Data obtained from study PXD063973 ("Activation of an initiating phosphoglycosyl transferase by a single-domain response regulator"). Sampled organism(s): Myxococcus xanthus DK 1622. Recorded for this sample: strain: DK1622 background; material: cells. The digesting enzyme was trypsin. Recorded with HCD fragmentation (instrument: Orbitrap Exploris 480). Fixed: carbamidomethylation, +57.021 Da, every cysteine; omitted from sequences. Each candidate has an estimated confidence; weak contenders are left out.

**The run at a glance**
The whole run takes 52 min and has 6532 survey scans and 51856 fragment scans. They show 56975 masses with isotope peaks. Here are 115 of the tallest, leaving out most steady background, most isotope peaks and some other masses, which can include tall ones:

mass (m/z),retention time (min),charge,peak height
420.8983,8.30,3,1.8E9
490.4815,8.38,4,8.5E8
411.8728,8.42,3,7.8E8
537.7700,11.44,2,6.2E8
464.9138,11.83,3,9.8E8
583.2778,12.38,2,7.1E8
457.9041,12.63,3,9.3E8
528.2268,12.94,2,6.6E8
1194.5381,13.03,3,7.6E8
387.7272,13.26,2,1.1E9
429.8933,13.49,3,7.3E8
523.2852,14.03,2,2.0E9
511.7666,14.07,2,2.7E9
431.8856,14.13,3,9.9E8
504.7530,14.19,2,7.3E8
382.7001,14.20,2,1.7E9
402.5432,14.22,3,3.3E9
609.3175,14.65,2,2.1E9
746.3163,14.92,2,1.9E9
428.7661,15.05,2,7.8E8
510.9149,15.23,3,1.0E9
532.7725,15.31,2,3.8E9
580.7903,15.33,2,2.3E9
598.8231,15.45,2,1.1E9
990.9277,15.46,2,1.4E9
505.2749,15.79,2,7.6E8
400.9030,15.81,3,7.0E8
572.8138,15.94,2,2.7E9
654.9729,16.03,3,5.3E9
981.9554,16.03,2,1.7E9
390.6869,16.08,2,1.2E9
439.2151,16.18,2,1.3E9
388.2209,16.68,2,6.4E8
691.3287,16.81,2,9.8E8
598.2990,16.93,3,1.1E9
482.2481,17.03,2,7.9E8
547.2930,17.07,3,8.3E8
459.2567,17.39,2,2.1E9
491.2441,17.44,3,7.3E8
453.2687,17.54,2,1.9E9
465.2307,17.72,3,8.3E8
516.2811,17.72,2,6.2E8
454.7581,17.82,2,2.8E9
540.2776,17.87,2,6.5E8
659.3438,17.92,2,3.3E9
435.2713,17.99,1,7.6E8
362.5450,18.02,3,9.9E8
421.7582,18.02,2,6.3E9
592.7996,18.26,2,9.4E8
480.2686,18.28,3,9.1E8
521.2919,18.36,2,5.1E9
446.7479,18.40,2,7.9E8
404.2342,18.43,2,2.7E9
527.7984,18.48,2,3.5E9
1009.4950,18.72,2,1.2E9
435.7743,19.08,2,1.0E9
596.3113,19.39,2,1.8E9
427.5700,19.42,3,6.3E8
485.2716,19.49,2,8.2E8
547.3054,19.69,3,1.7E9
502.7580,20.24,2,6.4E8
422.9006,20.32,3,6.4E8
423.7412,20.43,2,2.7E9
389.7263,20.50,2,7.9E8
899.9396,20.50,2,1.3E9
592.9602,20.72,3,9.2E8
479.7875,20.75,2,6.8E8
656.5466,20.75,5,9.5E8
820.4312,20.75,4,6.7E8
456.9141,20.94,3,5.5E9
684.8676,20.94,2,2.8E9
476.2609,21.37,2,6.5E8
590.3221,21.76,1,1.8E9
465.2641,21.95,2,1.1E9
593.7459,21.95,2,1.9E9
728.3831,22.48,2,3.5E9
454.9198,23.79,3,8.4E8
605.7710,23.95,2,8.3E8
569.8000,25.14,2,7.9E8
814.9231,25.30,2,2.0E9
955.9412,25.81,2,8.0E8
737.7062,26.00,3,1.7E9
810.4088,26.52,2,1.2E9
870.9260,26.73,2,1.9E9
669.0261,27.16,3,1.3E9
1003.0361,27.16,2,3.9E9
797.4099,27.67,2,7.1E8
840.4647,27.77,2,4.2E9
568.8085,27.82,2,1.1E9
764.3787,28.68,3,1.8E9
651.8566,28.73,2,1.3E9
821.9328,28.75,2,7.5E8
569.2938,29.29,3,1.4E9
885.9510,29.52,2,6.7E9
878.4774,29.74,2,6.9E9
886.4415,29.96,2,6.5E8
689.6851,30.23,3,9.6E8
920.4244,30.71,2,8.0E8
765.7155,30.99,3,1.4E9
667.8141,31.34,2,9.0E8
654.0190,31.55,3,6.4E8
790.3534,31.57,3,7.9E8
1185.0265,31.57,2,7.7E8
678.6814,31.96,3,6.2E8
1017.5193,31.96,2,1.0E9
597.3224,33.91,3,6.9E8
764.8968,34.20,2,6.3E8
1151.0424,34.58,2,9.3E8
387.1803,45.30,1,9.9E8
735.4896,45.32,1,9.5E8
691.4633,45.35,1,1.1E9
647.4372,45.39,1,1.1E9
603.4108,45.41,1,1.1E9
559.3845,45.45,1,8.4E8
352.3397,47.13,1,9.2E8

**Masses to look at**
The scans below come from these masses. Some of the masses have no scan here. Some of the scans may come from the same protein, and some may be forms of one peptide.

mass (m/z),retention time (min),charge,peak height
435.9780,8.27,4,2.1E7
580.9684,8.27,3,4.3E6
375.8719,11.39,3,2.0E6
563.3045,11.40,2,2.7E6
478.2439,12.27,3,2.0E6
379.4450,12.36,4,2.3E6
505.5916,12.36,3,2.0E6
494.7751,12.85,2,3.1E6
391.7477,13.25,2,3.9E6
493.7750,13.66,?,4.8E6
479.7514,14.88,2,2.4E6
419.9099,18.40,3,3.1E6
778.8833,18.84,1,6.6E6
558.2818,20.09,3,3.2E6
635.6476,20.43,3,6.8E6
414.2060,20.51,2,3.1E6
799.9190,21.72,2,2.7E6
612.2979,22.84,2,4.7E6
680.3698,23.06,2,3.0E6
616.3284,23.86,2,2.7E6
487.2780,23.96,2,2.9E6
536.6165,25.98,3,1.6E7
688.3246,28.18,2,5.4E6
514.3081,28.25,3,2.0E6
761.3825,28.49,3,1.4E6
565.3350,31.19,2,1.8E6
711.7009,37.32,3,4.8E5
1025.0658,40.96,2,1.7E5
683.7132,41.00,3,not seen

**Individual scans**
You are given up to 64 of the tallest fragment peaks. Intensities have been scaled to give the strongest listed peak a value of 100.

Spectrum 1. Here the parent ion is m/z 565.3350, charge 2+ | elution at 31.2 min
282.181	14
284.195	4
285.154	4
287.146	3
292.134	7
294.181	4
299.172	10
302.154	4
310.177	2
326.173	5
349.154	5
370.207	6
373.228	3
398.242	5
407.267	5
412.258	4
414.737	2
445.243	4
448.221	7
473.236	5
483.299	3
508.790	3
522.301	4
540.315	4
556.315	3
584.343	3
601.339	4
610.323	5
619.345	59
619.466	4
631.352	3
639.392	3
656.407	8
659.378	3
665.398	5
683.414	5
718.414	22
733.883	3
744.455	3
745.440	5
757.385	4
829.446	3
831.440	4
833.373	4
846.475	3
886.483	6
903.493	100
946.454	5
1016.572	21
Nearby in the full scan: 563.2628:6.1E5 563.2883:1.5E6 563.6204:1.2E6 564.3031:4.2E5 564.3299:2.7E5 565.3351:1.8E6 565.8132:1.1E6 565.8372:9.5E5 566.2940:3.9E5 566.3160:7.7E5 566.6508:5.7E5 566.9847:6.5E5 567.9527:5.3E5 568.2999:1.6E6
What it could be:
1. ILGQVPDLFK (prob. 99%)
Identified fragments: 284.195: b3 | 285.154: internal GQV | 294.181: y2 | 299.172: internal LGQ | 310.177: y5²⁺ | 326.173: internal PDL | 398.242: internal LGQV | 407.267: y3 | 412.258: b4 | 414.737: y7-H2O²⁺ | 473.236: internal PDLF | 508.790: y9²⁺ | 522.301: y4 | 601.339: y5-H2O | 619.345: y5 | 718.414: y6 | 829.446: y7-NH3 | 846.475: y7 | 886.483: y8-NH3 | 903.493: y8 | 1016.572: y9

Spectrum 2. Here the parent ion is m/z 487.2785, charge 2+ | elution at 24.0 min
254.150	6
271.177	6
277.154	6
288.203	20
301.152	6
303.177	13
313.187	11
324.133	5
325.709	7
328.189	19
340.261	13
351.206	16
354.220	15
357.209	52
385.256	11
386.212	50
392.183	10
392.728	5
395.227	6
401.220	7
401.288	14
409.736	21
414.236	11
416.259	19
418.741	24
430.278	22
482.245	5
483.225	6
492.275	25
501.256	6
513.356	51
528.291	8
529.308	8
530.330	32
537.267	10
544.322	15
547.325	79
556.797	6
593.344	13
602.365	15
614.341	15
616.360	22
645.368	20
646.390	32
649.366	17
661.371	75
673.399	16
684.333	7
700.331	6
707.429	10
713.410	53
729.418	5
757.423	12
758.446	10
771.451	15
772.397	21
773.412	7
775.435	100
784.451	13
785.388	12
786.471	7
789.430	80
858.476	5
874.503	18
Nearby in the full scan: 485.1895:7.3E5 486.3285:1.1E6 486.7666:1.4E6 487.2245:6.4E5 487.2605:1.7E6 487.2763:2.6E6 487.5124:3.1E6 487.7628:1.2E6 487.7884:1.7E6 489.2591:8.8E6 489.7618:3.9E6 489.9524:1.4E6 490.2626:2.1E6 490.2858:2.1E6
What it could be:
1. ALQMEIIR (prob. 90%)
Identified fragments: 271.177: y2-NH3 | 288.203: y2 | 313.187: b3 | 386.212: y6-H2O²⁺ | 401.288: y3 | 530.330: y4 | 661.371: y5 | 772.397: y6-NH3 | 789.430: y6
Further peaks fit a co-eluting peptide: QATGAAAELTQLAGR, charge 3, m/z 486.59; its peaks: 301.152: b3 | 303.177: y3 | 416.259: y4 | 544.322: y5 | 645.368: y6 | 700.331: b8

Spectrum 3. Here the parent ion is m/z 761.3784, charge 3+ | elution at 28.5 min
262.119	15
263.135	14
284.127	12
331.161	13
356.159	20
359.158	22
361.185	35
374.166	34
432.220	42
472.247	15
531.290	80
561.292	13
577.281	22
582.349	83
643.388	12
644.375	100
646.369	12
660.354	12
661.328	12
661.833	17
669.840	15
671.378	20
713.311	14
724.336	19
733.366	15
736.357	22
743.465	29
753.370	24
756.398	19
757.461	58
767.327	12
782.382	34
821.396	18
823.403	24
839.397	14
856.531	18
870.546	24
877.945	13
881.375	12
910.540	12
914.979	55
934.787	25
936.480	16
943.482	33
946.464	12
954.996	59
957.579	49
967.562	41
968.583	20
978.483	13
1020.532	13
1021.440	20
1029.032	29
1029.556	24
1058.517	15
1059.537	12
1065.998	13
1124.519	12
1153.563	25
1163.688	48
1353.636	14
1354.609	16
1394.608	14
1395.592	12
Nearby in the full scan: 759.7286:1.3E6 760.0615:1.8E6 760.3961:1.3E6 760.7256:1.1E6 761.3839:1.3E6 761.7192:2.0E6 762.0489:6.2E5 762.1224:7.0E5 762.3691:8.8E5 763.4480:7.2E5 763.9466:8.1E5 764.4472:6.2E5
What it could be:
1. ASSQPPSDSPADNASLLLVAGER (prob. 90%)
Identified fragments: 284.127: internal PAD | 356.159: b4-H2O | 361.185: y3 | 374.166: b4 | 432.220: y4 | 531.290: y5 | 644.375: y6 | 757.461: y7 | 870.546: y8 | 954.996: y19²⁺ | 957.579: y9

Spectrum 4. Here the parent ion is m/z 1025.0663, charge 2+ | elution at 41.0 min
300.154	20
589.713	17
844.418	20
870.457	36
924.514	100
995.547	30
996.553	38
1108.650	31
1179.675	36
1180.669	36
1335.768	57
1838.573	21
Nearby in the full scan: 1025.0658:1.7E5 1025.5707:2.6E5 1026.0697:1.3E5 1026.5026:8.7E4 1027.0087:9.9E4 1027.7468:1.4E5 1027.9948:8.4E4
What it could be:
1. DLAETIAGVALAPLGPAGEVGK (prob. 90%)
Identified fragments: 300.154: b3 | 870.457: b9 | 924.514: y10 | 995.547: y11 | 1108.650: y12 | 1179.675: y13 | 1180.669: y13 isotope | 1335.768: b14

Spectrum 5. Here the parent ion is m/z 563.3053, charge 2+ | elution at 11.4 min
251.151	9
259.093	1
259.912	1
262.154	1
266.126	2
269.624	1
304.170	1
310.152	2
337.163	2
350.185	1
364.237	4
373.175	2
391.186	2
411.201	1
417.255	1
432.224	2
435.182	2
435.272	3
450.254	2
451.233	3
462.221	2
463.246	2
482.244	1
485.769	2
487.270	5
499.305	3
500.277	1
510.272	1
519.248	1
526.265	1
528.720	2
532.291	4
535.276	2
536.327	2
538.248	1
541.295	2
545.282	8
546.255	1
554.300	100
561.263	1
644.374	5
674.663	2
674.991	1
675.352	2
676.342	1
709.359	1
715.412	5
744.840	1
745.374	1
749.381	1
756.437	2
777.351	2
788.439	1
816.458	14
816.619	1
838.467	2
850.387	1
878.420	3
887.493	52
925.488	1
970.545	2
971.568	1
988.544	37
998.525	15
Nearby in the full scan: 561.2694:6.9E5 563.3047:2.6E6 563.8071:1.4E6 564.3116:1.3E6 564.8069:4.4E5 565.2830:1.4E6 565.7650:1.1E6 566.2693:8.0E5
What it could be:
1. HTATAVQLER (prob. 99%)
Identified fragments: 310.152: b3 | 411.201: b4 | 485.769: y9-H2O²⁺ | 554.300: precursor-H2O²⁺ | 644.374: y5 | 709.359: b7 | 715.412: y6 | 816.458: y7 | 887.493: y8 | 988.544: y9

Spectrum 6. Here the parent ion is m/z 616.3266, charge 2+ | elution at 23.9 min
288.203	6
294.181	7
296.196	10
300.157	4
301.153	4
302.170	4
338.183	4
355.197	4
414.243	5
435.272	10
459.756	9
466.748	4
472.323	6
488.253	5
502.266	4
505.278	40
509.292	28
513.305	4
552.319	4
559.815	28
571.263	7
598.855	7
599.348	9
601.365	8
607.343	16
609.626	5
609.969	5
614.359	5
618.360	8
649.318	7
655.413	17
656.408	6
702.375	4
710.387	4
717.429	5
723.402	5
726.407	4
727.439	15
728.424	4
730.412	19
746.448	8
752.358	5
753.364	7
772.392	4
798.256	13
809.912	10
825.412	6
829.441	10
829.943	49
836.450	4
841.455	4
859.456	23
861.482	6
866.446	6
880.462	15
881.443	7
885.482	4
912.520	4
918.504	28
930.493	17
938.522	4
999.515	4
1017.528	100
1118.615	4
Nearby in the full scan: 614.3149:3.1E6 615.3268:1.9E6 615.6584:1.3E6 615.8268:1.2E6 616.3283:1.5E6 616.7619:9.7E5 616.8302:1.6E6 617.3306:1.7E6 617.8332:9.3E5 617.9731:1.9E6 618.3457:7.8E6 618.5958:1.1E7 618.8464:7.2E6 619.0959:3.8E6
What it could be:
1. TLSAEEEALLR (prob. 90%)
Identified fragments: 288.203: y2 | 302.170: b3 | 355.197: b4-H2O | 472.323: y4 | 601.365: y5 | 730.412: y6 | 841.455: y7-H2O | 859.456: y7 | 930.493: y8 | 999.515: y9-H2O | 1017.528: y9
Further peaks fit a co-eluting peptide: LTVGDKIPNFK, charge 2, m/z 616.36; its peaks: 294.181: y2 | 505.278: y4 | 618.360: y5 | 727.439: b7 | 861.482: y7 | 918.504: y8 | 1118.615: y10

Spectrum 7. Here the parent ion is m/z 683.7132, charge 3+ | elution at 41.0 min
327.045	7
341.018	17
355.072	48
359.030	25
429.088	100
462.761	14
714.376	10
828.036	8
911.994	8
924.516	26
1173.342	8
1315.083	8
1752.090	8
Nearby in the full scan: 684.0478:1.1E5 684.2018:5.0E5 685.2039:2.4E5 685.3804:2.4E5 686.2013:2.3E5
What it could be:
1. DLAETIAGVALAPLGPAGEVGK (prob. 60%)
Identified fragments: 462.761: y10²⁺ | 714.376: b7 | 924.516: y10

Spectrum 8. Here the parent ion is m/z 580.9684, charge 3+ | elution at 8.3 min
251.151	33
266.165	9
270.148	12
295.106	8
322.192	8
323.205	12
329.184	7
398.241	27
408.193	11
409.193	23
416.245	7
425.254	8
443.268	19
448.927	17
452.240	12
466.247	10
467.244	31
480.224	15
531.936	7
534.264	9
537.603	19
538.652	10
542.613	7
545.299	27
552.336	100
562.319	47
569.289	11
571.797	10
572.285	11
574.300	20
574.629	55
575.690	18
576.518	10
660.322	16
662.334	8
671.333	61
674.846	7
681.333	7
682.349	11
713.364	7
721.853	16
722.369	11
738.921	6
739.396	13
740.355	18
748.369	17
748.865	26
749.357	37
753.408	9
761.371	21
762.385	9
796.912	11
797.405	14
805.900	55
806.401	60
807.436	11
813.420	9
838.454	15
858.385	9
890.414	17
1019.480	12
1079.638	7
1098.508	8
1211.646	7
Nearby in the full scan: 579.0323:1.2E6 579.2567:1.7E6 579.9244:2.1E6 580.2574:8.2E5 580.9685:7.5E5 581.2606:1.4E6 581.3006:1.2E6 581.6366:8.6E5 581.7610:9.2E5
What it could be:
1. KPATPPKEETDATEPK isolated at M+2 (prob. 99%)
Identified fragments: 270.148: internal PAT | 398.241: b4 | 416.245: b8-H2O²⁺ | 537.603: y15³⁺ | 545.299: y5 | 574.300: precursor-H2O³⁺ | 574.629: precursor-NH3³⁺ | 660.322: y6 | 662.334: y12-H2O²⁺ | 671.333: y12²⁺ | 674.846: b13-H2O²⁺ | 721.853: y13²⁺ | 748.369: b14²⁺ | 748.865: y14-NH3²⁺ | 761.371: y7 | 805.900: y15²⁺ | 806.401: y15²⁺ isotope | 890.414: y8

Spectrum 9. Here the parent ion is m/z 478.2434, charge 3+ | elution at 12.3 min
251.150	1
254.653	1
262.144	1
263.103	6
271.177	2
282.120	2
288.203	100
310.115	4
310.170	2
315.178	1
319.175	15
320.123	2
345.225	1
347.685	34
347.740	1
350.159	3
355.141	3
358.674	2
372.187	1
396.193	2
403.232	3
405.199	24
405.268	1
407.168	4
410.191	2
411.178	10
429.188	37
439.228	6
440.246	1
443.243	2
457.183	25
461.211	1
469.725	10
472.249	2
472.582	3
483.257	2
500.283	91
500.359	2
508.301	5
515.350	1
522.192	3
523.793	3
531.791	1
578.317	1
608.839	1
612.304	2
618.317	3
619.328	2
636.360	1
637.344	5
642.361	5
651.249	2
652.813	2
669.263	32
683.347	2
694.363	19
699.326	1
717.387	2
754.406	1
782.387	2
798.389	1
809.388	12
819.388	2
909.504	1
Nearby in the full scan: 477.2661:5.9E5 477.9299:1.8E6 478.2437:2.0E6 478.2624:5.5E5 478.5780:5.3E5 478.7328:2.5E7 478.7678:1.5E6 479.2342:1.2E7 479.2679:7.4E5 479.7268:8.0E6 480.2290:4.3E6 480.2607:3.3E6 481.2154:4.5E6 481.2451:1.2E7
What it could be:
1. KFSSHEVQDSLR (prob. 85%)
2. KFSSHEVQSDLR (prob. 5%)
The peaks leave doubt about the order of one residue pair.
Identified fragments for the leading candidate: 271.177: y2-NH3 | 288.203: y2 | 350.159: b6-NH3²⁺ | 358.674: b6²⁺ | 472.249: y4-H2O | 618.317: y5 | 652.813: y11²⁺ | 717.387: y6 | 798.389: b7-NH3
Further peaks fit a co-eluting peptide: FDGHPDLR, charge 2, m/z 478.73; its peaks: 263.103: b2 | 320.123: b3 | 403.232: y3 | 457.183: b4 | 500.283: y4 | 637.344: y5 | 669.263: b6 | 694.363: y6 | 809.388: y7

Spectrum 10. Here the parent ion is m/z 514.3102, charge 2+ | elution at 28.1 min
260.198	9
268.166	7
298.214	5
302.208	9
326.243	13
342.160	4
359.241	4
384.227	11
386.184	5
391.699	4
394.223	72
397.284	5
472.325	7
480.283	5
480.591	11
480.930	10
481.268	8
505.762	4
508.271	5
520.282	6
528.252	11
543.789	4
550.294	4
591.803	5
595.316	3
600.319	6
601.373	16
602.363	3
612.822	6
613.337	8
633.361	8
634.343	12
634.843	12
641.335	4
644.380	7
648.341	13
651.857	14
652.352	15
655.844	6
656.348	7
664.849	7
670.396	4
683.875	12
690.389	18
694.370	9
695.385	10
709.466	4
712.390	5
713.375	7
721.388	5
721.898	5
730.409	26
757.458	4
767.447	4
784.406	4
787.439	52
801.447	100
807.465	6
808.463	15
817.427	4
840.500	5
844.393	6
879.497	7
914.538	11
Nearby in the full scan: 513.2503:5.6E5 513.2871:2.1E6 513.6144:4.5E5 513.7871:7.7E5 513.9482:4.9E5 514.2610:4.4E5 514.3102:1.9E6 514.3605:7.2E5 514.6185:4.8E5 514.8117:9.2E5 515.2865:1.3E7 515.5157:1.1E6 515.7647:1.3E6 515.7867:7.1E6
What it could be:
1. LLAEELLAR (prob. 99%)
Identified fragments: 298.214: b3 | 359.241: y3 | 472.325: y4 | 601.373: y5 | 712.390: y6-H2O | 713.375: y6-NH3 | 730.409: y6 | 801.447: y7 | 914.538: y8
Further peaks fit a co-eluting peptide: EIPGLMELK, charge 2, m/z 515.29; its peaks: 260.198: y2 | 520.282: y4 | 641.335: b6 | 690.389: y6 | 787.439: y7

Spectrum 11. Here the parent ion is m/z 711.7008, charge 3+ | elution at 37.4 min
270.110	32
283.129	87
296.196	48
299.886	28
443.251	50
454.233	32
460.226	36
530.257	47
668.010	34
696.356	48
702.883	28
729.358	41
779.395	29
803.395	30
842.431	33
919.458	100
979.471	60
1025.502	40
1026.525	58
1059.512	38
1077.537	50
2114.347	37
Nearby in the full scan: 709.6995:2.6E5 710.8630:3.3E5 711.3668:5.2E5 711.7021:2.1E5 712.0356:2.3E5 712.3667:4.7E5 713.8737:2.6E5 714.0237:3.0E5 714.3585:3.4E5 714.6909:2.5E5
What it could be:
1. LPSSACILTLGTPEEFLER (prob. 60%)
Identified fragments: 460.226: y7²⁺ | 530.257: y9-H2O²⁺ | 702.883: y12²⁺ | 729.358: b7 | 842.431: b8 | 919.458: y7 | 1059.512: y9-H2O | 1077.537: y9

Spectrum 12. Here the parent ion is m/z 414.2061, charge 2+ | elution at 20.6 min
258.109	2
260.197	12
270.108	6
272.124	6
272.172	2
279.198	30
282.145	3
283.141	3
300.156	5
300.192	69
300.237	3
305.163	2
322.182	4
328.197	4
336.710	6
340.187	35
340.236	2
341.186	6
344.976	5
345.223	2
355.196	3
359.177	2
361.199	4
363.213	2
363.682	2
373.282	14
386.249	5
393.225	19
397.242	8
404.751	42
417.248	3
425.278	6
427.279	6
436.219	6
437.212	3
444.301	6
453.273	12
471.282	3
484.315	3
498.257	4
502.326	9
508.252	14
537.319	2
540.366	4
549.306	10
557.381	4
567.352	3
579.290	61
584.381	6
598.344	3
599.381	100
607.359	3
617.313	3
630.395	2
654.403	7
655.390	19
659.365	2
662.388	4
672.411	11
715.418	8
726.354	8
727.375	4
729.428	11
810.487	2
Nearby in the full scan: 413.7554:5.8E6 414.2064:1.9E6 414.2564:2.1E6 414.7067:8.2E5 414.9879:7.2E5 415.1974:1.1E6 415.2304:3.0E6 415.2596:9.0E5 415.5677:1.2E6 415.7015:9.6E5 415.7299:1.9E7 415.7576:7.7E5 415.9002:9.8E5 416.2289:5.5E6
What it could be:
1. TFADAFR (prob. 98%)
Identified fragments: 305.163: y2-NH3 | 322.182: y2 | 363.682: y6²⁺ | 393.225: y3 | 508.252: y4 | 579.290: y5 | 726.354: y6

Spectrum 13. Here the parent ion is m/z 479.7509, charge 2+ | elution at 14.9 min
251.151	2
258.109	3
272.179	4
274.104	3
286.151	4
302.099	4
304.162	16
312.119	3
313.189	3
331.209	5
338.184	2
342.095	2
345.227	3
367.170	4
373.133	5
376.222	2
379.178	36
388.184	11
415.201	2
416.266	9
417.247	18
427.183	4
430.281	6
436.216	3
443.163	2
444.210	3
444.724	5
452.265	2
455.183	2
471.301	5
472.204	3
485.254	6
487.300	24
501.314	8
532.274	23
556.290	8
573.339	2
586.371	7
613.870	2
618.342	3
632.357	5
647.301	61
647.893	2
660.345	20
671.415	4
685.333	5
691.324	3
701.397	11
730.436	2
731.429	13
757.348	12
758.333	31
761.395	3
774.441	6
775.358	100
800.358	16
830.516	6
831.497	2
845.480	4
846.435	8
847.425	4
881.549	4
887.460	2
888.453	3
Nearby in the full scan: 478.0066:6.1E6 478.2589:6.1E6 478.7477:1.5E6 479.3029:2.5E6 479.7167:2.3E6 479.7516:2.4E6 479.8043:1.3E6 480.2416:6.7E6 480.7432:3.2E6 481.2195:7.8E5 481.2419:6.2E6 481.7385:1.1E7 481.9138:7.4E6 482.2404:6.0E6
What it could be:
1. AGEDVAALGR (prob. 90%)
Identified fragments: 258.109: b3 | 345.227: y3 | 373.133: b4 | 416.266: y4 | 444.210: a5 | 472.204: b5 | 487.300: y5 | 586.371: y6 | 701.397: y7 | 887.460: y9

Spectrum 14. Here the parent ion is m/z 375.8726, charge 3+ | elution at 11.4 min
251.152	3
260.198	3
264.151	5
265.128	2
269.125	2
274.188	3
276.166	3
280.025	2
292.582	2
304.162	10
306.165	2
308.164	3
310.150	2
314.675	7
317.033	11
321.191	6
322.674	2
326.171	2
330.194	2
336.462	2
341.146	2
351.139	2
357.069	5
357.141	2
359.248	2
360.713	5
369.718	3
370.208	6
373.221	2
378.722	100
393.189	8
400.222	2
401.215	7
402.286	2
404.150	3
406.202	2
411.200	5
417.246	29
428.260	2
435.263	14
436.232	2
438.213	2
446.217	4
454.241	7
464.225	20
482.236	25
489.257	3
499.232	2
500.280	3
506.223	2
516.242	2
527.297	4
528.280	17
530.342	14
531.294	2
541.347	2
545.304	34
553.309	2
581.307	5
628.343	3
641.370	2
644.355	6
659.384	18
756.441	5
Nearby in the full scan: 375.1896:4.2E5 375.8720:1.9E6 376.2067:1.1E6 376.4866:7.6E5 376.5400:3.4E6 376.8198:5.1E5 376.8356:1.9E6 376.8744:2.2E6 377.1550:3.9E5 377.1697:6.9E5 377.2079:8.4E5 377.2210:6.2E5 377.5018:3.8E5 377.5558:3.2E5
What it could be:
1. HTATAVQLER (prob. 99%)
Identified fragments: 264.151: y4-H2O²⁺ | 304.162: y2 | 310.150: b3 | 393.189: b4-H2O | 400.222: y3-NH3 | 411.200: b4 | 417.246: y3 | 454.241: a5 | 464.225: b5-H2O | 482.236: b5 | 527.297: y4-H2O | 528.280: y4-NH3 | 545.304: y4 | 553.309: a6 | 581.307: b6

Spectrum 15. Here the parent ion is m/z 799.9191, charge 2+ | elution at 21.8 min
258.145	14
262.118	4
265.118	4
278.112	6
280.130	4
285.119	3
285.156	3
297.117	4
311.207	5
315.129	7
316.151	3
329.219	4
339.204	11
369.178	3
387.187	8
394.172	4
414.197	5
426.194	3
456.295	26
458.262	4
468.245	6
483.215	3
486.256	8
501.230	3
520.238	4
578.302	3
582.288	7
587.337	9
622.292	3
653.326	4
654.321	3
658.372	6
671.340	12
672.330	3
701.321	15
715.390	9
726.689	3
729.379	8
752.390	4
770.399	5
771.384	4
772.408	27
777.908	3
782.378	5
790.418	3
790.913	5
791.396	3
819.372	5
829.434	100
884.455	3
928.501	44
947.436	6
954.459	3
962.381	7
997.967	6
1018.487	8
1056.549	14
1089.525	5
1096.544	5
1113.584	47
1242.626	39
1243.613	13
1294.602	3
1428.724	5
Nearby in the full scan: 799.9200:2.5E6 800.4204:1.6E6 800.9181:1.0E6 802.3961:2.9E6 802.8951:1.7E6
What it could be:
1. VASVEGQVGGGAMPLAR (prob. 99%)
Identified fragments: 258.145: b3 | 285.156: internal GQV | 297.117: internal EGQ-H2O | 315.129: internal EGQ | 316.151: internal SVE | 339.204: b4-H2O | 387.187: internal ASVE | 414.197: internal VEGQ | 456.295: y4 | 458.262: a5 | 468.245: b5-H2O | 486.256: b5 | 587.337: y5 | 653.326: b7-H2O | 654.321: b7-NH3 | 658.372: y6 | 671.340: b7 | 715.390: y7 | 752.390: b8-H2O | 770.399: b8 | 772.408: y8 | 790.913: precursor-H2O²⁺ | 791.396: precursor-NH3²⁺ | 829.434: y9 | 884.455: b10 | 928.501: y10 | 1056.549: y11 | 1096.544: y12-NH3 | 1113.584: y12 | 1242.626: y13 | 1428.724: y15

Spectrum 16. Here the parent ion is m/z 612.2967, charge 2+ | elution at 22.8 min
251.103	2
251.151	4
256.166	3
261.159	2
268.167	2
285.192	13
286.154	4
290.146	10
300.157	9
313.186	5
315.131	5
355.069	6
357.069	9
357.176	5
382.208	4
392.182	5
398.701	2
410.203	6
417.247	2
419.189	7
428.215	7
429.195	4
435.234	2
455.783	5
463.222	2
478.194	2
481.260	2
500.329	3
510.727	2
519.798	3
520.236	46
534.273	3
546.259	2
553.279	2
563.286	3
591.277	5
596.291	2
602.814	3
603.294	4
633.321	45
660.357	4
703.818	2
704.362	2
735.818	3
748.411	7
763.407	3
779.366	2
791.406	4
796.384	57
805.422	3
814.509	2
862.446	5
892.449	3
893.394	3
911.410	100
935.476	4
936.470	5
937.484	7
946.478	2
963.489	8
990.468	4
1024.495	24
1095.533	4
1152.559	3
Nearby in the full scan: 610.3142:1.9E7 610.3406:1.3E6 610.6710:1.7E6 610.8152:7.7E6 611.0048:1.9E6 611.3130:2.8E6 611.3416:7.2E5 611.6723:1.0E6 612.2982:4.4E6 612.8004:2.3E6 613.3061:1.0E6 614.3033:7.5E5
What it could be:
1. AGALDYITEDR (prob. 99%)
Identified fragments: 285.192: a4 | 290.146: y2 | 300.157: internal ALD | 313.186: b4 | 357.176: internal GALD | 392.182: internal LDY | 410.203: b5-H2O | 419.189: y3 | 428.215: b5 | 463.222: internal ALDY | 520.236: y4 | 563.286: a6 | 591.277: b6 | 603.294: precursor-H2O²⁺ | 633.321: y5 | 704.362: b7 | 796.384: y6 | 893.394: y7-H2O | 911.410: y7 | 1024.495: y8 | 1095.533: y9 | 1152.559: y10

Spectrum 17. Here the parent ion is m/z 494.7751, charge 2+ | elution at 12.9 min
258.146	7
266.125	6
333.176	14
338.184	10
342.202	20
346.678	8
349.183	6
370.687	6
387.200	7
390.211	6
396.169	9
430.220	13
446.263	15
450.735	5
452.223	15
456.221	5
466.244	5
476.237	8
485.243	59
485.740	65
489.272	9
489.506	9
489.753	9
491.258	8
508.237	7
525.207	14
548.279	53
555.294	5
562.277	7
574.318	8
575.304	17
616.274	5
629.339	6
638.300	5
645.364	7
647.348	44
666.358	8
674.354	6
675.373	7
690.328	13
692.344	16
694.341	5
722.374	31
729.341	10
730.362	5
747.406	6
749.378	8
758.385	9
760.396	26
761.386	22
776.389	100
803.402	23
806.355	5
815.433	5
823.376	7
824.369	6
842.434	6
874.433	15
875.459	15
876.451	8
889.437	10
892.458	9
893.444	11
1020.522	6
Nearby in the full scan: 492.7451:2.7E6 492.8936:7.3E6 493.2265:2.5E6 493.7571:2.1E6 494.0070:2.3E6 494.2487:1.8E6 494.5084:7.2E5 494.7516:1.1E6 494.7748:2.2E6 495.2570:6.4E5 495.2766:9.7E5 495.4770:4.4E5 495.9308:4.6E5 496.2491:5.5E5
What it could be:
1. LVEVGTTNR (prob. 99%)
Identified fragments: 258.146: internal VGT | 342.202: b3 | 390.211: y3 | 491.258: y4 | 548.279: y5 | 629.339: y6-H2O | 647.348: y6 | 758.385: y7-H2O | 776.389: y7 | 875.459: y8
Further peaks fit a co-eluting peptide: QWSHGEVKKPETINYR, charge 4, m/z 493.76; its peaks: 338.184: y2 | 452.223: y3 | 666.358: y5 | 824.369: b7 | 892.458: y7

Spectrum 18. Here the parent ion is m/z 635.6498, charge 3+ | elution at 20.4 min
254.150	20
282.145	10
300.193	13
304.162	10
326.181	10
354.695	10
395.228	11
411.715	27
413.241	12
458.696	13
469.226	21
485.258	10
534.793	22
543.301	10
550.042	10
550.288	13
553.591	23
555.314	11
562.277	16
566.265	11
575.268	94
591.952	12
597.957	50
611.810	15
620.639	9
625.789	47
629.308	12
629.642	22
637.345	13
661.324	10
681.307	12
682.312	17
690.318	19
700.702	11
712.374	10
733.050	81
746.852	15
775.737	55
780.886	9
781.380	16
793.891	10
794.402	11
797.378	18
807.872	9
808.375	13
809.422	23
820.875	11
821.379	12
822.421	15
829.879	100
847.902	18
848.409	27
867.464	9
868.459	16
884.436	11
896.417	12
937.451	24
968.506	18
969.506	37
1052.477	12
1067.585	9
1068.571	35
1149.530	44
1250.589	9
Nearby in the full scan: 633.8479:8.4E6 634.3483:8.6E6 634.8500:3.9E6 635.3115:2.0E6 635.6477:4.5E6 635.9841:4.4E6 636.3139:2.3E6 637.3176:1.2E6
What it could be:
1. LPTTLETPDN(+0.98)GGGPHLER (prob. 99%)
Identified fragments: 304.162: y2 | 326.181: y5²⁺ | 354.695: y6²⁺ | 395.228: b4-H2O | 411.715: y8²⁺ | 413.241: b4 | 469.226: y9²⁺ | 566.265: y11-H2O²⁺ | 575.268: y11²⁺ | 597.957: y17³⁺ | 625.789: y12²⁺ | 629.642: precursor-H2O³⁺ | 637.345: b6-H2O | 681.307: y13-H2O²⁺ | 690.318: y13²⁺ | 746.852: y14²⁺ | 797.378: y15²⁺ | 822.421: y8 | 847.902: y16²⁺ | 848.409: y16²⁺ isotope | 896.417: y17²⁺ | 937.451: y9 | 968.506: b9 | 1052.477: y10 | 1149.530: y11 | 1250.589: y12

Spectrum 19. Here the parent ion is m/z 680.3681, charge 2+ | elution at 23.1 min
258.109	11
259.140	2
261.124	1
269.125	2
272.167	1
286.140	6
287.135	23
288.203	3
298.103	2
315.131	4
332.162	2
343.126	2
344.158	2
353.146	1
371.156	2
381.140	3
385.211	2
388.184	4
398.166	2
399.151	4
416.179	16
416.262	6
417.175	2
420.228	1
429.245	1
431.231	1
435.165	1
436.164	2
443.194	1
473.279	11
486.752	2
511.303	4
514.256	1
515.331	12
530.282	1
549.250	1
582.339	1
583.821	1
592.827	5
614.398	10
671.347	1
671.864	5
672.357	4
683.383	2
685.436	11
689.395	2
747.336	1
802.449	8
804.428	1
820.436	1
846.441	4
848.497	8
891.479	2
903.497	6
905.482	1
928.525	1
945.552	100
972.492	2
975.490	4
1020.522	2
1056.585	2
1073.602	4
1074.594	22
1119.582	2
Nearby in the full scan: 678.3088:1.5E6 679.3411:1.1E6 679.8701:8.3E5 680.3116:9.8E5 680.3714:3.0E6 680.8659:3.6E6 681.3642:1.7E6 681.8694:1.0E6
What it could be:
1. TGQGLTPSVVAMAK (prob. 90%)
Identified fragments: 259.140: a3 | 269.125: b3-H2O | 287.135: b3 | 332.162: y3-NH3 | 344.158: b4 | 420.228: y4 | 592.827: y12-NH3²⁺ | 802.449: y8 | 903.497: y9 | 1056.585: y11-NH3 | 1073.602: y11

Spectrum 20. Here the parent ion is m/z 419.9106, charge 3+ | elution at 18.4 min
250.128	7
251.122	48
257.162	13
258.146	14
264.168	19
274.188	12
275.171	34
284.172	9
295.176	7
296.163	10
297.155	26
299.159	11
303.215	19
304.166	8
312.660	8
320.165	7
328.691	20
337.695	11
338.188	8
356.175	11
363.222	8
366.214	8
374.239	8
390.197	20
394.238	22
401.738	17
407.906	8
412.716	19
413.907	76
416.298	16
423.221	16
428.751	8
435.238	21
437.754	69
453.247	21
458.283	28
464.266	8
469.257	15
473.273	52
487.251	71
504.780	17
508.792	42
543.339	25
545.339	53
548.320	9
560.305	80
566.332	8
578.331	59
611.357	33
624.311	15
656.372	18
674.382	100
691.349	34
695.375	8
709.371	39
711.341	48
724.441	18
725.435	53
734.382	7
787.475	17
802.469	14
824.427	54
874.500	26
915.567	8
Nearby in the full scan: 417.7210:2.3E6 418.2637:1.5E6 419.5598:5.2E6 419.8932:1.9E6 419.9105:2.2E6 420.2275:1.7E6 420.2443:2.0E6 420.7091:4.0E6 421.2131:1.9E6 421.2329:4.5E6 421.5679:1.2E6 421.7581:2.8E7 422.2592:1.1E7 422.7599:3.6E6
What it could be:
1. QLAASLEEIKR (prob. 99%)
Identified fragments: 264.168: y4-H2O²⁺ | 295.176: b3-H2O | 296.163: b3-NH3 | 303.215: y2 | 328.691: y5-H2O²⁺ | 337.695: y5²⁺ | 366.214: b4-H2O | 394.238: y6²⁺ | 413.907: precursor-H2O³⁺ | 416.298: y3 | 428.751: y7-H2O²⁺ | 437.754: y7²⁺ | 453.247: b5-H2O | 464.266: y8-H2O²⁺ | 473.273: y8²⁺ | 508.792: y9²⁺ | 545.339: y4 | 566.332: b6-H2O | 656.372: y5-H2O | 674.382: y5 | 695.375: b7-H2O | 787.475: y6 | 874.500: y7
Further peaks fit a co-eluting peptide: TFAIISHPDAGK, charge 3, m/z 419.56; its peaks: 275.171: y3 | 390.197: y4 | 487.251: y5 | 624.311: y6 | 711.341: y7 | 824.427: y8

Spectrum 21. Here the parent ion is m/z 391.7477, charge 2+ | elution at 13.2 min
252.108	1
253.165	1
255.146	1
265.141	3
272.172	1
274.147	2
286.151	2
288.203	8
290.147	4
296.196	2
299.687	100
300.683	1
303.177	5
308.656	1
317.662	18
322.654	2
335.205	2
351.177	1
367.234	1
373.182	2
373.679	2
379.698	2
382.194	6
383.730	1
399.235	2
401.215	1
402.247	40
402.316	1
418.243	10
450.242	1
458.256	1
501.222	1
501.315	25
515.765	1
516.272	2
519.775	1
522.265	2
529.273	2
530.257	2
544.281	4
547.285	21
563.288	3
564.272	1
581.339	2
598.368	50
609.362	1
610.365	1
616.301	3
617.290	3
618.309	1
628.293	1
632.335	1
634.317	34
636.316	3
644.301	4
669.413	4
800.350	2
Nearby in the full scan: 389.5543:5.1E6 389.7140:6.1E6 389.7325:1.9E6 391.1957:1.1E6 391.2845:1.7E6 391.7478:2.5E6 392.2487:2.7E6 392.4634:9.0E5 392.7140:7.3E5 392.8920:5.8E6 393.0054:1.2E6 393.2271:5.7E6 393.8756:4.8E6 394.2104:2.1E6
What it could be:
1. LAPVVQR (prob. 98%)
Identified fragments: 286.151: y2-NH3 | 296.196: internal PVV | 299.687: y5²⁺ | 303.177: y2 | 335.205: y6²⁺ | 367.234: internal APVV | 402.247: y3 | 501.315: y4 | 581.339: y5-NH3 | 598.368: y5

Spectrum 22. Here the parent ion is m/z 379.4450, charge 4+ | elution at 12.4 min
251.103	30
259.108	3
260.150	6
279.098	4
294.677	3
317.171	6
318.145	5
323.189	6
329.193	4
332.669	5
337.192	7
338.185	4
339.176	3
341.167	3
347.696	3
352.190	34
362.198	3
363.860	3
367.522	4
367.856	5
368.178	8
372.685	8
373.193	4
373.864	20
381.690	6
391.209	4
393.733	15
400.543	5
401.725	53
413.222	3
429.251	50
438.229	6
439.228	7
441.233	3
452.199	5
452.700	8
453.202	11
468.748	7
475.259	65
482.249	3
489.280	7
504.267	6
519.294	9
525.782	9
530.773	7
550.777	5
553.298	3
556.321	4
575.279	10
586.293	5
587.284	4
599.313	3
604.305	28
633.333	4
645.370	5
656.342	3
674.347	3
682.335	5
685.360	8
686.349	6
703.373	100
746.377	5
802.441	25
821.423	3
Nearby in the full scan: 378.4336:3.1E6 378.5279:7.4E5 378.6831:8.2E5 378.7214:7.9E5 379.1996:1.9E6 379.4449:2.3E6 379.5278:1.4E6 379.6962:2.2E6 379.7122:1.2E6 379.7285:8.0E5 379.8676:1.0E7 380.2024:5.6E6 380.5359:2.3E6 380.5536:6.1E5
What it could be:
1. DSIVHGSGKDPGFAK (prob. 90%)
Identified fragments: 260.150: y5²⁺ | 367.522: y11³⁺ | 367.856: y11³⁺ isotope | 368.178: b8-H2O²⁺ | 373.193: y7-NH3²⁺ | 400.543: y12³⁺ | 441.233: b9²⁺ | 482.249: y10²⁺ | 519.294: y5 | 550.777: y11²⁺

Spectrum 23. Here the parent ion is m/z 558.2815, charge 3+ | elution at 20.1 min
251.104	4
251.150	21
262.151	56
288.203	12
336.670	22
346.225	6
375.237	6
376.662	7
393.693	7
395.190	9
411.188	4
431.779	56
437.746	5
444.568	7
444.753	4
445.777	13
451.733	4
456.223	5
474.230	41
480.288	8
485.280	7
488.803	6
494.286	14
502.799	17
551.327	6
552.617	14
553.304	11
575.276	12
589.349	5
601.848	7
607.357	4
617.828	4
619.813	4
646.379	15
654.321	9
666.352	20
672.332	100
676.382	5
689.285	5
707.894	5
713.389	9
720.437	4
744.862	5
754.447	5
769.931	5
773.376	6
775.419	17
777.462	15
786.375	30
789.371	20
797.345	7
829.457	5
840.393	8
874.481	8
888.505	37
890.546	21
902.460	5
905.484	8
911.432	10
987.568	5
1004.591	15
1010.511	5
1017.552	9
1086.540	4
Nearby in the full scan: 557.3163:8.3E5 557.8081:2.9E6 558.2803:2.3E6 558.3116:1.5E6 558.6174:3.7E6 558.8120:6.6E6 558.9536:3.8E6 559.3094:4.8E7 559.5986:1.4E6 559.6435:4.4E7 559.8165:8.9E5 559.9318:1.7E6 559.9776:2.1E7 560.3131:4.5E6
What it could be:
1. ALSYEVVAGQHDDLR (prob. 90%)
Identified fragments: 288.203: y2 | 456.223: y8²⁺ | 552.617: precursor-NH3³⁺ | 619.813: y11²⁺ | 744.862: y13²⁺ | 840.393: y7 | 911.432: y8 | 1010.511: y9

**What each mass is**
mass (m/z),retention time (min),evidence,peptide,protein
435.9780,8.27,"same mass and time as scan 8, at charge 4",KPATPPKEETDATEPK isolated at M+2,Uncharacterized protein (Q1DBL7)
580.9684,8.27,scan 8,KPATPPKEETDATEPK isolated at M+2,Uncharacterized protein (Q1DBL7)
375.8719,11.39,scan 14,HTATAVQLER,histidine kinase (Q1DEC4)
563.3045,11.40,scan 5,HTATAVQLER,histidine kinase (Q1DEC4)
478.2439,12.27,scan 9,KFSSHEVQDSLR,Chaperone protein DnaK (Q1D7Z8)
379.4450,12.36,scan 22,DSIVHGSGKDPGFAK,Uncharacterized protein (Q1DBL7)
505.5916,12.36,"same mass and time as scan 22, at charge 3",DSIVHGSGKDPGFAK,Uncharacterized protein (Q1DBL7)
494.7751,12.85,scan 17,LVEVGTTNR,selA
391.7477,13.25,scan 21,LAPVVQR,histidine kinase (Q1DEC4)
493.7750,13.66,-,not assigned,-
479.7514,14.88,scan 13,AGEDVAALGR,Chaperone protein DnaK (Q1D7Z8)
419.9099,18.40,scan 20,QLAASLEEIKR,histidine kinase (Q1DEC4)
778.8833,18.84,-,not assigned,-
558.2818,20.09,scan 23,ALSYEVVAGQHDDLR,Chaperone protein DnaK (Q1D7Z8)
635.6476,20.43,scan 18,LPTTLETPDN(+0.98)GGGPHLER,histidine kinase (Q1DEC4)
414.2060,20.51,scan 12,TFADAFR,histidine kinase (Q1DEC4)
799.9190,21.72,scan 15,VASVEGQVGGGAMPLAR,selA
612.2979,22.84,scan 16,AGALDYITEDR,histidine kinase (Q1DEC4)
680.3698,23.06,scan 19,TGQGLTPSVVAMAK,Chaperone protein DnaK (Q1D7Z8)
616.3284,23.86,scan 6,TLSAEEEALLR,histidine kinase (Q1DEC4)
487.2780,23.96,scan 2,ALQMEIIR,histidine kinase (Q1DEC4)
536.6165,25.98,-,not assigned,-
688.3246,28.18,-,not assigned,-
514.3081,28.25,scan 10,LLAEELLAR,a variant or close relative of histidine kinase (Q1DEC4)
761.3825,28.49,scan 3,ASSQPPSDSPADNASLLLVAGER,histidine kinase (Q1DEC4)
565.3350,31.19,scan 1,ILGQVPDLFK,Uncharacterized protein (Q1DBL7)
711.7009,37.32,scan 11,LPSSACILTLGTPEEFLER (uncertain),"selA, if the peptide is right"
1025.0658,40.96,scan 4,DLAETIAGVALAPLGPAGEVGK,Uncharacterized protein (Q1DBL7)
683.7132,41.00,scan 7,DLAETIAGVALAPLGPAGEVGK (uncertain),"Uncharacterized protein (Q1DBL7), if the peptide is right"

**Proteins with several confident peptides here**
- Scans 1, 4, 8 and 22: 4 peptides of Uncharacterized protein (MXAN_1705, Q1DBL7). These scans cover residues 75-90, 296-305, 378-392 and 453-474 of its 556 residues. Scan 7 may belong here too.
- Scans 2, 3, 5, 6, 10, 12, 14, 16, 18, 20 and 21: 10 peptides of histidine kinase (MXAN_0733, Q1DEC4) or of its close relatives.
- Scans 9, 13, 19 and 23: 4 peptides of Chaperone protein DnaK (MXAN_3016, Q1D7Z8). These scans cover residues 34-47, 79-105 and 582-591 of its 613 residues.
- Scans 15 and 17: 2 peptides of L-seryl-tRNA(Sec) selenium transferase (selA, Q1D729). These scans cover residues 200-208 and 385-401 of its 465 residues. Scan 11 may belong here too.